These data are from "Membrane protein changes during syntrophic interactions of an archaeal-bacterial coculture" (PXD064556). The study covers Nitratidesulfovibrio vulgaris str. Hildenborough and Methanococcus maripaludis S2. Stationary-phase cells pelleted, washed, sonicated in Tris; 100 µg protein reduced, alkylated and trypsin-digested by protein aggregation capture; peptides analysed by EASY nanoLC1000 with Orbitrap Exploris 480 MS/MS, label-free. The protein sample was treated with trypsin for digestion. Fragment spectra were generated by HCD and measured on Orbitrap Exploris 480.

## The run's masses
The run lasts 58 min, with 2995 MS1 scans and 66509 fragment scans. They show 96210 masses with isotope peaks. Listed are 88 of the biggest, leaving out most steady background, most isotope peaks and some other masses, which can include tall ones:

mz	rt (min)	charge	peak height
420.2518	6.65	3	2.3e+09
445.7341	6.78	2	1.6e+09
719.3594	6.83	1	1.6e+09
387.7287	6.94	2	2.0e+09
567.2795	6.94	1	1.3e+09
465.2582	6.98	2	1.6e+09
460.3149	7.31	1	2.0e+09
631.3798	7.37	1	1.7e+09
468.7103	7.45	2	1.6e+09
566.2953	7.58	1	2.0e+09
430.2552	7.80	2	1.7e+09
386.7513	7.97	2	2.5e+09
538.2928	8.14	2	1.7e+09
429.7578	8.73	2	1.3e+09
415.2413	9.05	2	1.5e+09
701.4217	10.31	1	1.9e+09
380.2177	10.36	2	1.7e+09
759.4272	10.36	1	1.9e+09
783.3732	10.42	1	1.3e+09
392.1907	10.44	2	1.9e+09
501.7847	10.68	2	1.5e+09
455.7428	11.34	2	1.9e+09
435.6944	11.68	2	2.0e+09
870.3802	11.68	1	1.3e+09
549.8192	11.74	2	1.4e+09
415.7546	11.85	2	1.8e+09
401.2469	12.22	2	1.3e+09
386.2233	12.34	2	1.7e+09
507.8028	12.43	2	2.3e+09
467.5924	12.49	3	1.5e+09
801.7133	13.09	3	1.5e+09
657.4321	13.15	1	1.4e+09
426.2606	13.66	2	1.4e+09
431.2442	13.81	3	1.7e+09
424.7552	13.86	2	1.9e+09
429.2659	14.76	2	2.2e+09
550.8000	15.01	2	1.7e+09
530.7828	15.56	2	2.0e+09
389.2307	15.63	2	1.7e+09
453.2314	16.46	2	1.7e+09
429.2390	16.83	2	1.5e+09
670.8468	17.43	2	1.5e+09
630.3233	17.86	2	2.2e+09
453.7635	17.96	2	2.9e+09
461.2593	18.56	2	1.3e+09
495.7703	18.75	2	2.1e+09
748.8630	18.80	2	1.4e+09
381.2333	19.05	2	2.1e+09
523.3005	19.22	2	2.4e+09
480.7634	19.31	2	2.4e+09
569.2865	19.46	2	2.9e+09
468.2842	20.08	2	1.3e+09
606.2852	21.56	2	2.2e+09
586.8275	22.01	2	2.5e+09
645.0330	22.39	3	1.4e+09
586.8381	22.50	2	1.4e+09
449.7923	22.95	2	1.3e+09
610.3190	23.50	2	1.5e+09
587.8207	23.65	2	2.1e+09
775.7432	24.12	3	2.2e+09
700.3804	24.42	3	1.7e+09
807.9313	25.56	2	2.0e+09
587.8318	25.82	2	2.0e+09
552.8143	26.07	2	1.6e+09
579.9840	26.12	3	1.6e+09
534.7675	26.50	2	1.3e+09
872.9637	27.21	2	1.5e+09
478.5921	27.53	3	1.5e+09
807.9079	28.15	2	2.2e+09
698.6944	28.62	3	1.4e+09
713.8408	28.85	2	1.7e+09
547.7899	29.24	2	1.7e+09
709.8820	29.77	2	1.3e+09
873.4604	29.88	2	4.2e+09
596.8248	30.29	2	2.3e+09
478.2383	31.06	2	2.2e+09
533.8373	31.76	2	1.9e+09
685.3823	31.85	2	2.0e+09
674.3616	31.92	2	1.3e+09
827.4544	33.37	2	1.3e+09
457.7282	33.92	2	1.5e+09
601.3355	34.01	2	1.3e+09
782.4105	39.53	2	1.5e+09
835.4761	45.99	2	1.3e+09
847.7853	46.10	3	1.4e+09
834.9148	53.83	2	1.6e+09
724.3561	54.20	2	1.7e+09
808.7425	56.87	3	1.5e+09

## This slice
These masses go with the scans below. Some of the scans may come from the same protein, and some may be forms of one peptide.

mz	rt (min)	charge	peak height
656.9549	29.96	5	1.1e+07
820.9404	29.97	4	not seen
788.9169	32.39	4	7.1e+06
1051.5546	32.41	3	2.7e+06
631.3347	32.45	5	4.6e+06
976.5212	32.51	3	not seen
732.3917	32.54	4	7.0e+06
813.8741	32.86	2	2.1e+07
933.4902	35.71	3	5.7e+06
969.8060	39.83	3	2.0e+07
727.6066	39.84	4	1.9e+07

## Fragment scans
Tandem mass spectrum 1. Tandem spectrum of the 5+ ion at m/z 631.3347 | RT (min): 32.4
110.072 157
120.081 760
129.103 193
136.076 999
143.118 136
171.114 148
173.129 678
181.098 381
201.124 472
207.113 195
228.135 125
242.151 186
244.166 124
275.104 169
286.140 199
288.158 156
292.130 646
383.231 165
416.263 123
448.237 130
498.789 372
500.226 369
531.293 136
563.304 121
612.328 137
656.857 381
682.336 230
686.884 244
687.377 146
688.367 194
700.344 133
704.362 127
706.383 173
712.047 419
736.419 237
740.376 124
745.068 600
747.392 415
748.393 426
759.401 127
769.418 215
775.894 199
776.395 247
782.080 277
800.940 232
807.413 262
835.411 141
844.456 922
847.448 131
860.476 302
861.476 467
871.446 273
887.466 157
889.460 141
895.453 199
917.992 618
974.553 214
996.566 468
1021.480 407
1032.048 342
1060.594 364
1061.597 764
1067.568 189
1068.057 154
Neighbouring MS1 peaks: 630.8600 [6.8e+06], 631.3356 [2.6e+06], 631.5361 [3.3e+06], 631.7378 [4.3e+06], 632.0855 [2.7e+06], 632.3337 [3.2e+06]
Putative peptide: HSQFISFPIRVDGEQVNTTPALWREPK, good, 90%
Fragment assignments:
F immonium 120.08
y8 996.57
b11^2 656.86
y8^2 498.79
b4 500.23
b15^2 871.45
b14^2 807.41
b6-H2O 682.34
y20^3 769.42
y1-H2O 129.10
y12^2 706.38
int TPAL 383.23
H immonium 110.07
b6 700.34
y22^3 847.45
y2 244.17
Further peaks fit a co-eluting peptide: YQVADLFSEVTKQKQEVDIQR (4+, m/z 631.84): b2 292.13, y3 416.26, y4 531.29, y6 759.40, y7 887.47

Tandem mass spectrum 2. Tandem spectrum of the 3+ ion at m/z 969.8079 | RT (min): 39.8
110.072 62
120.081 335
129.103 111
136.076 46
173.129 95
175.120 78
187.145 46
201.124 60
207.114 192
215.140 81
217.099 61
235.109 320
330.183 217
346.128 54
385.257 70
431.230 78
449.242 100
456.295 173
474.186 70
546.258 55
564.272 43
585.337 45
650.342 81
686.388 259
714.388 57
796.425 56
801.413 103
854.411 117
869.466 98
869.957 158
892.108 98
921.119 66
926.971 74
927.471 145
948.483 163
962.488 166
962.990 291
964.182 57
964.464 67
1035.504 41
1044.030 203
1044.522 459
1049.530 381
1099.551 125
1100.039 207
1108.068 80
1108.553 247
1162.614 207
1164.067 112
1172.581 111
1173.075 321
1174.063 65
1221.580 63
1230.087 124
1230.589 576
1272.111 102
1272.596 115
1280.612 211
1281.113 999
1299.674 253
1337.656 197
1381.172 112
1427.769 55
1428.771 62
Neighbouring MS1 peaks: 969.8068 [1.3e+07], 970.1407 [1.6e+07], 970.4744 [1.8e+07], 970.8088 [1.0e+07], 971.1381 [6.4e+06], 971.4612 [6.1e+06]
Putative peptide: FSITDEQYADFYKHLTFDTEAPLR, firm, 99%
Fragment assignments:
y17^2 13C 1044.52
y9 1049.53
F immonium 120.08
b2 235.11
y16^2 13C 962.99
y6 686.39
y11 1299.67
b3-H2O 330.18
y21^2 1280.61
y10 1162.61
y17^2 1044.03
a2 207.11
y4 456.30
y16^2 962.49
y8 948.48
y15^2 13C 927.47
y20^2 1230.09
y19-NH3^2 1164.07
y19^2 1172.58
y7 801.41
b4 449.24
int SI-CO 173.13
y11^2 650.34
int IT 215.14
y1 175.12
b4-H2O 431.23
y15^2 926.97
y3 385.26
int TDEQ 474.19
y20-NH3^2 1221.58
y12 13C 1428.77
H immonium 110.07
b2-H2O 217.10
int SI 201.12
y12^2 714.39
y12 1427.77
b5-H2O 546.26
int TDE 346.13
int IT-CO 187.15
Y immonium 136.08
y5 585.34
b5 564.27
y17-NH3^2 1035.50

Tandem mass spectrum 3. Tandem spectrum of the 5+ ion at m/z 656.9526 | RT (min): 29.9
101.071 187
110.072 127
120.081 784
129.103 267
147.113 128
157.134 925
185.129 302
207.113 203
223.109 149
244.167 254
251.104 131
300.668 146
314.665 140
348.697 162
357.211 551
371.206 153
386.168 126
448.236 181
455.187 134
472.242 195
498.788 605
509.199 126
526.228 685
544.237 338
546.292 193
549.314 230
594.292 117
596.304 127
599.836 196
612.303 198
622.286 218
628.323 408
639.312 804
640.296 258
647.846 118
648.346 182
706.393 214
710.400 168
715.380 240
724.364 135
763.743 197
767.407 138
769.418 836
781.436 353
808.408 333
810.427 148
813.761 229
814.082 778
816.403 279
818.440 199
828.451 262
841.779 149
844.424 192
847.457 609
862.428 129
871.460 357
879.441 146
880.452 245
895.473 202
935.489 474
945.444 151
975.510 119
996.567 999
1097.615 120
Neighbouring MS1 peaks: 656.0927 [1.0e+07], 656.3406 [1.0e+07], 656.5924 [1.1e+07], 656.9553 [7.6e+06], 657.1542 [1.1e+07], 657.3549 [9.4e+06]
Relative to scan 1, this peptide measures about 128.09 Da heavier. The peaks in common include scan 1's y2, y8, y8^2, y12^2, y20^3 and y22^3. Shifted by that mass, divided by the ion's charge: scan 1's b4 to 628.32 (b5 here), b14^2 to 871.46 (b15^2 here), b15^2 to 935.49 (b16^2 here).
Putative peptide: KHSQFISFPIRVDGEQVNTTPALWREPK, good, 90%
Fragment assignments:
y8 996.57
int AL-CO 157.13
y20^3 769.42
F immonium 120.08
y22^3 847.46
y8^2 498.79
b16^2 935.49
b5 628.32
b15^2 871.46
int AL 185.13
y1-H2O 129.10
y2 244.17
y9^2 549.31
y12^2 706.39
y10^2 599.84
Q immonium 101.07
y11-NH3^2 648.35
b6^2 371.21
b7-H2O 810.43
b5^2 314.67
y1 147.11
H immonium 110.07
y9 1097.62
b8 975.51
y11-H2O^2 647.85

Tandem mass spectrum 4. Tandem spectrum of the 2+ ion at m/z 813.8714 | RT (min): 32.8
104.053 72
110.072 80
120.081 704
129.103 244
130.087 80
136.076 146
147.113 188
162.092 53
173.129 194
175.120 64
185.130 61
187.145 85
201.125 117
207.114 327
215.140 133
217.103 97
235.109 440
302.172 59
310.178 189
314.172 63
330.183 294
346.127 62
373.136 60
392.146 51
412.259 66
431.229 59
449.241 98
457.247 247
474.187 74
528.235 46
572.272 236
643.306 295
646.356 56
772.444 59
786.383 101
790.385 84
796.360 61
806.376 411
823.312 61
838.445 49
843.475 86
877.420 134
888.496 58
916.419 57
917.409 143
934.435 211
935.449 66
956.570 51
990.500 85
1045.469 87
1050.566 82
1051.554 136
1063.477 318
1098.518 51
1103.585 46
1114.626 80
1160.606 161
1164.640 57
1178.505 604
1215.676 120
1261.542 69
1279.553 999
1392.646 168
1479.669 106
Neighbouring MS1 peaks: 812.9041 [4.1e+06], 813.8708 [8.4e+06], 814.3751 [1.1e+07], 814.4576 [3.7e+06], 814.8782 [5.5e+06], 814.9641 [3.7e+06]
Putative peptide: FSITDEQYADFYK, firm, 99%
Fragment assignments:
y10 1279.55
F immonium 120.08
y9 1178.51
b2 235.11
y6 806.38
a2 207.11
y8 1063.48
y5 643.31
b3-H2O 330.18
y3 457.25
y1-H2O 129.10
y4 572.27
y7 934.44
int SI-CO 173.13
y2 310.18
y1 147.11
y11 1392.65
Y immonium 136.08
y7-NH3 917.41
int IT 215.14
int SI 201.13
y12 1479.67
b4 449.24
y8-H2O 1045.47
int IT-CO 187.15
y1-NH3 130.09
int TDEQ 474.19
y10-H2O 1261.54
int TDE 346.13
int DEQ 373.14
int SIT 302.17
b4-H2O 431.23
y7-H2O 916.42
Further peaks fit a co-eluting peptide: IVAAIGLLSGTGAANSGR (2+, m/z 814.46): y1 175.12, y9 790.39, y10 877.42, y11 990.50, y12 1103.59, y13 1160.61

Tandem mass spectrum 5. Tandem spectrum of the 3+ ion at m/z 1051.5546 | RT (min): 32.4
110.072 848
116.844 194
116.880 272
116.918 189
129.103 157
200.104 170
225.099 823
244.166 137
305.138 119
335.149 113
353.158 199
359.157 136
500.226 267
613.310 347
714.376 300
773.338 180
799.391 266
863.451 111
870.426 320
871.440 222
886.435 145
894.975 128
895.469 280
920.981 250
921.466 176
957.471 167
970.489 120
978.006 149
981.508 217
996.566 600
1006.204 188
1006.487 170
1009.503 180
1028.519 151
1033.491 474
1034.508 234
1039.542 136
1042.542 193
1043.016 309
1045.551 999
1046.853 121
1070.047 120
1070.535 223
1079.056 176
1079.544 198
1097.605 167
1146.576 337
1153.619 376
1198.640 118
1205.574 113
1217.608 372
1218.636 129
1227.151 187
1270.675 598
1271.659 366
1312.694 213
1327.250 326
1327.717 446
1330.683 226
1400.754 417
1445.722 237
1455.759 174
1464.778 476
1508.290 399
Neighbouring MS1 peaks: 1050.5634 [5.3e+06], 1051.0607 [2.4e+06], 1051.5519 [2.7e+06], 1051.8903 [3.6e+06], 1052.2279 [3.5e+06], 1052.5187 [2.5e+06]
The same neutral mass as scan 1, in a different charge state and at about the same time. Shared peaks include scan 1's b4, b15^2, y2 and y8.
Putative peptide: HSQFISFPIRVDGEQVNTTPALWREPK, firm, 99%
Fragment assignments:
p-H2O^3 1045.55
H immonium 110.07
b2 225.10
y8 996.57
y22^2 1270.68
y25^2 1464.78
y24^2 1400.75
y26^2 1508.29
y20^2 1153.62
b5 613.31
b12^2 714.38
b4 500.23
b16^2 920.98
b19-NH3^2 1070.54
b15^2 871.44
b3 353.16
y21^2 1227.15
b19^2 1079.06
y25-H2O^2 1455.76
y9 1097.61
y1-H2O 129.10
b18^2 1028.52
b17^2 978.01
y2 244.17
b9-H2O 1039.54
y21-NH3^2 1218.64
b19-H2O^2 1070.05
y17^2 970.49
b3-H2O 335.15
y15^2 863.45
Further peaks fit a co-eluting peptide: TEQADLDLALYAGHGEFPR (2+, m/z 1052.01): b3 359.16, b7 773.34, y7 799.39, y8 870.43, y9 1033.49, y10 1146.58, y11 1217.61, y13 1445.72

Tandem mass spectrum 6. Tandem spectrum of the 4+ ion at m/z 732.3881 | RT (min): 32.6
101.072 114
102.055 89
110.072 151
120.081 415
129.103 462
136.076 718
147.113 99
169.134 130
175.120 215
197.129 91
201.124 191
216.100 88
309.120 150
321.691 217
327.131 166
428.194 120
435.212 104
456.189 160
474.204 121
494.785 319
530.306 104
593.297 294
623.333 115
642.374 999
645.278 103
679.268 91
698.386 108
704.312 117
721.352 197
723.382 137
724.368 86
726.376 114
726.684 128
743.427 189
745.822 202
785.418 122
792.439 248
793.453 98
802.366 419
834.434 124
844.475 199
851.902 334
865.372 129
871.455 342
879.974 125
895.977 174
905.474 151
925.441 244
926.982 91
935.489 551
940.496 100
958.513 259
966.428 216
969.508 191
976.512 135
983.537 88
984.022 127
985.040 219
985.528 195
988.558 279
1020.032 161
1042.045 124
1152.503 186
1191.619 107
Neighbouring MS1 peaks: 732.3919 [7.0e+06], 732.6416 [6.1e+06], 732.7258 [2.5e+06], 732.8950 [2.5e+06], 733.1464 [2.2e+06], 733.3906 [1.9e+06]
Compared with scan 3, this peptide measures about 354.20 Da lighter. The peaks in common include scan 3's b15^2 and b16^2. Moved by the same mass, divided by the ion's charge: scan 3's y8 to 642.37 (y5 here), y8^2 to 321.69 (y5^2 here), y9 to 743.43 (y6 here).
Putative peptide: KHSQFISFPIRVDGEQVNTTPALWR, good, 90%
Fragment assignments:
y5 642.37
b16^2 935.49
F immonium 120.08
b15^2 871.46
y8 958.51
y5^2 321.69
y1 175.12
y7 844.48
y6 743.43
H immonium 110.07
b18^2 1042.05
Q immonium 101.07
b21^2 1191.62
y8-H2O 940.50
b16-NH3^2 926.98
E immonium 102.06

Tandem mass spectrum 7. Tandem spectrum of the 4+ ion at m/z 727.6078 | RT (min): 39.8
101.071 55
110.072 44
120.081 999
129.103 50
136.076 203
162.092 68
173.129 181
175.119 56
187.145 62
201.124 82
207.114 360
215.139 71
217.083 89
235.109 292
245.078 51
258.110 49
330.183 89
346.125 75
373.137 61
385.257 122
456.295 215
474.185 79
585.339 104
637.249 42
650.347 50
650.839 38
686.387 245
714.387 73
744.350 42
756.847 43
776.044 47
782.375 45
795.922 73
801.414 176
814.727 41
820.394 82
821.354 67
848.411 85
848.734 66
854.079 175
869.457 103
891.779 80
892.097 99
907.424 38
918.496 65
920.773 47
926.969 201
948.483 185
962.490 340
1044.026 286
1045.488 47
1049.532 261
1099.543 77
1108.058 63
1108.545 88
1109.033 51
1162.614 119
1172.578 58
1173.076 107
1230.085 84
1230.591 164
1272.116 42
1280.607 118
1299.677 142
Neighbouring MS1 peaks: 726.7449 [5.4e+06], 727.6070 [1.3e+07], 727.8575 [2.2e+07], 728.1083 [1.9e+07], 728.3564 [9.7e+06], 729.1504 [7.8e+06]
The same neutral mass as scan 2, at another charge and at about the same time. The peaks in common include scan 2's y11^2, y12^2, y15^2, y16^2, y17^2, y19^2, y20^2 and y21^2.
Putative peptide: FSITDEQYADFYKHLTFDTEAPLR, firm, 99%
Fragment assignments:
F immonium 120.08
a2 207.11
y16^2 962.49
b2 235.11
y17^2 1044.03
y9 1049.53
y6 686.39
y4 456.30
Y immonium 136.08
y15^2 926.97
y8 948.48
int SI-CO 173.13
y7 801.41
y21^3 854.08
y20^2 13C 1230.59
y11 1299.68
y3 385.26
y10 1162.61
y21^2 1280.61
y19^2 13C 1173.08
y5 585.34
y14^2 869.46
int TD 217.08
b3-H2O 330.18
y20^2 1230.09
y20^3 820.39
int SI 201.12
y22^3 891.78
int TDEQ 474.19
y18-NH3^2 1099.54
int TDE 346.13
y12^2 714.39
y13^2 795.92
int IT 215.14
y18^2 1108.06
int IT-CO 187.15
int DEQ 373.14
y19^2 1172.58
y1 175.12
Q immonium 101.07
int DE 245.08
y11^2 650.35
int EQ 258.11
b17-NH3^2 1045.49
y23^3 920.77
H immonium 110.07

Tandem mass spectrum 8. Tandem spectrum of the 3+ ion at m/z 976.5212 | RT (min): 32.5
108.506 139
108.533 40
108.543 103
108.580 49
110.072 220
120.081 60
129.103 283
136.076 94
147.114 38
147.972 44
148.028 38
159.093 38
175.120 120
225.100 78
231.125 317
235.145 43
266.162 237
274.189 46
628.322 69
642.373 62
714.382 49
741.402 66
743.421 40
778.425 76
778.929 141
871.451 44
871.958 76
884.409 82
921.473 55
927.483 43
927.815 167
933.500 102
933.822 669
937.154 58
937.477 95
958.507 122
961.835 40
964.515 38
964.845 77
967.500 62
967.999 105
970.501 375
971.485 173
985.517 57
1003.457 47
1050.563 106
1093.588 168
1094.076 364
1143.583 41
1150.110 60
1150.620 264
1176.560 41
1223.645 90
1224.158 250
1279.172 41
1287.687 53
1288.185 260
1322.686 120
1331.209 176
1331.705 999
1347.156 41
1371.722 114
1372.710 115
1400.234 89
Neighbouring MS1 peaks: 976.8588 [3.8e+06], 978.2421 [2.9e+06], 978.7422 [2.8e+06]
Against scan 6, the neutral mass is about 1.02 Da heavier. Shared peaks include that scan's b15^2, y1, y5, y6 and y8.
Putative peptide: KHSQFISFPIRVDGEQ[Deamidated]VNTTPALWR, good, 85%
Fragment assignments:
y23^2 1331.71
y24^3 933.82
p-H2O^3 970.50
y19^2 1094.08
y20^2 1150.62
y22^2 1288.19
y21^2 1224.16
b2 266.16
H immonium 110.07
b13^2 13C 778.93
y8 958.51
y23-H2O^2 1322.69
y1 175.12
y12 1372.71
y18^2 1050.56
y17-H2O^2 968.00
y24^2 1400.23
int HS 225.10
b13^2 778.43
y15^2 871.96
b5 628.32
b6 741.40
y5 642.37
F immonium 120.08
b17^2 985.52
b15^2 871.45
b16-NH3^2 927.48
b20^2 1143.58
y22-H2O^2 1279.17
y6 743.42
W immonium 159.09

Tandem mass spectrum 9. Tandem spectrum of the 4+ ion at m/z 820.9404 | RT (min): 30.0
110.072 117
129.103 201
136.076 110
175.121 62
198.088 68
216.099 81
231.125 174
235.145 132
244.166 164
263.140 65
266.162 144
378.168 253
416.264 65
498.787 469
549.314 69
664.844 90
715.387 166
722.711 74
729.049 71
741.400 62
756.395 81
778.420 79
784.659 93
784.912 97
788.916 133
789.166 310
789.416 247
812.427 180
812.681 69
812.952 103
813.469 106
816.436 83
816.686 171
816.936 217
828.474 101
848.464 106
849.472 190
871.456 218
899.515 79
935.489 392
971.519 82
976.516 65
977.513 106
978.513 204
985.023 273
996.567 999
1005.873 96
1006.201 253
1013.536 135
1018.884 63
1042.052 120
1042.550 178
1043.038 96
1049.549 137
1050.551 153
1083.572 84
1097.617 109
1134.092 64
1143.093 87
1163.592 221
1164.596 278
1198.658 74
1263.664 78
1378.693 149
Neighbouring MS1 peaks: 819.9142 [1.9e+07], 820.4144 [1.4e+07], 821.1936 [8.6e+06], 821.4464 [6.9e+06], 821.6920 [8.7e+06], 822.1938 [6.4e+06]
The same neutral mass as scan 3, in a different charge state and at about the same time. Shared peaks include that scan's b15^2, b16^2, y2, y8, y8^2, y9 and y9^2.
Putative peptide: KHSQFISFPIRVDGEQVNTTPALWREPK, good, 90%
Fragment assignments:
y8 996.57
y8^2 498.79
b16^2 935.49
y27^4 13C 789.17
b17^2 985.02
y26^3 13C 1006.20
y27^4 13C2 789.42
b15^2 871.46
p-NH3^4 13C 816.94
y1-H2O 129.10
b18^2 13C 1042.55
p-NH3^4 816.69
y5 715.39
y2 244.17
b2 266.16
y27^4 788.92
b18^2 1042.05
H immonium 110.07
y9 1097.62
y6 828.47
y26^3 1005.87
b20^2 1143.09
b19-H2O^2 1083.57
p-H2O^4 816.44
int SQ 216.10
b13^2 778.42
y7 899.52
y10 1198.66
y9^2 549.31
int SQ-H2O 198.09
b17-NH3^2 976.52
b20-H2O^2 1134.09
b6 741.40
Further peaks fit a co-eluting peptide: VYDVNAEGEFVLQR (2+, m/z 819.91): y1 175.12, b2 263.14, b3 378.17, y3 416.26, y7 848.46, y8 977.51

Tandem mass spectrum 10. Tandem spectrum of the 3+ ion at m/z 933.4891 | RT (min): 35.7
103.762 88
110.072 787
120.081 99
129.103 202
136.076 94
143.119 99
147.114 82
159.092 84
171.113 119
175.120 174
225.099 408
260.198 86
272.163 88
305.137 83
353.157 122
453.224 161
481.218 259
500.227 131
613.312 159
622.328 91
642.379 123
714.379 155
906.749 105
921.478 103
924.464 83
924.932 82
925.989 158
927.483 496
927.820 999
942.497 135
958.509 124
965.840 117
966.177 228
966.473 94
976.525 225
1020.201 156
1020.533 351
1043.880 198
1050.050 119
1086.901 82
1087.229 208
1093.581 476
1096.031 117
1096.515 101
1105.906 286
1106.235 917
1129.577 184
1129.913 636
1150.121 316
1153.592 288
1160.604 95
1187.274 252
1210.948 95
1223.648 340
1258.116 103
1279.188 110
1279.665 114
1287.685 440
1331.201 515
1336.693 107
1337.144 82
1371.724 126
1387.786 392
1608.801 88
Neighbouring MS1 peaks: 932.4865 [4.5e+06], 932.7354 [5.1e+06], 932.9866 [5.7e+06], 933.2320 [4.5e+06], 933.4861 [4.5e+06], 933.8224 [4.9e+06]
Compared with scan 6, the neutral mass is about 128.08 Da lighter. The peaks in common include scan 6's y1, y5 and y8.
Putative peptide: HSQFISFPIRVDGEQVNTTPALWR, good, 90%
Fragment assignments:
p-NH3^3 927.82
H immonium 110.07
y23^2 1331.20
p-H2O^3 927.48
y19^2 1093.58
y22^2 1287.69
b2 225.10
y21^2 1223.65
y20^2 1150.12
y17^2 976.53
y1 175.12
b5 613.31
b12^2 714.38
b4 500.23
y12 1371.72
y8 958.51
y5 642.38
b3 353.16
y18^2 1050.05
F immonium 120.08
W immonium 159.09

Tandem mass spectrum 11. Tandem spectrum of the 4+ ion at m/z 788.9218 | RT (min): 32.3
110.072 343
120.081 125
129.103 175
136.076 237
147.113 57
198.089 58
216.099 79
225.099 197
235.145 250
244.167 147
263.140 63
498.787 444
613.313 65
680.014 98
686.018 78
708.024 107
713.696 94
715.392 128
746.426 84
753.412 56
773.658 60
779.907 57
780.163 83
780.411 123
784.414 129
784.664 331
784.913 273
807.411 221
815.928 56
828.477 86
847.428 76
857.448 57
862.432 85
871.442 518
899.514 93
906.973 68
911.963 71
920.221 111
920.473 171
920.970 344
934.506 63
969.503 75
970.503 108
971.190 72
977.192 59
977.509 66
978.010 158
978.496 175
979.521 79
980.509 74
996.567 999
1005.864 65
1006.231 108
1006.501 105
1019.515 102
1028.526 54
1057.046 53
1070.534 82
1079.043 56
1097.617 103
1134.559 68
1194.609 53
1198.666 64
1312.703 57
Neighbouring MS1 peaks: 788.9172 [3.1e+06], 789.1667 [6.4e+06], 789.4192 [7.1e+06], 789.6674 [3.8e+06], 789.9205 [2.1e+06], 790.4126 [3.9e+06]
Same neutral mass as scan 5, at another charge and at about the same time. Recurring here: scan 5's b15^2, b16^2, b18^2, b19^2, y2, y8, y9 and y17^2.
Putative peptide: HSQFISFPIRVDGEQVNTTPALWREPK, firm, 99%
Fragment assignments:
y8 996.57
b15^2 871.44
y8^2 498.79
b16^2 920.97
H immonium 110.07
p-NH3^4 784.66
p-NH3^4 13C 784.91
b14^2 807.41
b2 225.10
y1-H2O 129.10
y2 244.17
p-H2O^4 784.41
y5 715.39
F immonium 120.08
y17^2 970.50
y9 1097.62
b18-H2O^2 1019.52
y7 899.51
y6 828.48
b15-H2O^2 862.43
b19-NH3^2 1070.53
int SQ 216.10
b18^3 686.02
b16-H2O^2 911.96
b5 613.31
y26^3 1005.86
y10 1198.67
int SQ-H2O 198.09
y1 147.11
int PALWRE 753.41
b19^2 1079.04
b18^2 1028.53

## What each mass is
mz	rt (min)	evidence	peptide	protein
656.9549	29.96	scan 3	KHSQFISFPIRVDGEQVNTTPALWREPK	htpG
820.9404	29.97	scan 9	KHSQFISFPIRVDGEQVNTTPALWREPK	htpG
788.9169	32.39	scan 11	HSQFISFPIRVDGEQVNTTPALWREPK	htpG
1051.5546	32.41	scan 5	HSQFISFPIRVDGEQVNTTPALWREPK	htpG
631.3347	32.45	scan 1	HSQFISFPIRVDGEQVNTTPALWREPK	htpG
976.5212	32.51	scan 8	KHSQFISFPIRVDGEQ[Deamidated]VNTTPALWR	htpG
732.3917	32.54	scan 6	KHSQFISFPIRVDGEQVNTTPALWR	htpG
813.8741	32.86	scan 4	FSITDEQYADFYK	htpG
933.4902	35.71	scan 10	HSQFISFPIRVDGEQVNTTPALWR	htpG
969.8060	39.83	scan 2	FSITDEQYADFYKHLTFDTEAPLR	htpG
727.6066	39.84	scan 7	FSITDEQYADFYKHLTFDTEAPLR	htpG

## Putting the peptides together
- Scans 1, 2, 3, 4, 5, 6, 7, 8, 9, 10 and 11: 6 peptides of Chaperone protein HtpG (htpG, Q728G0, Nitratidesulfovibrio vulgaris). These scans cover residues 205-256 of its 637 residues.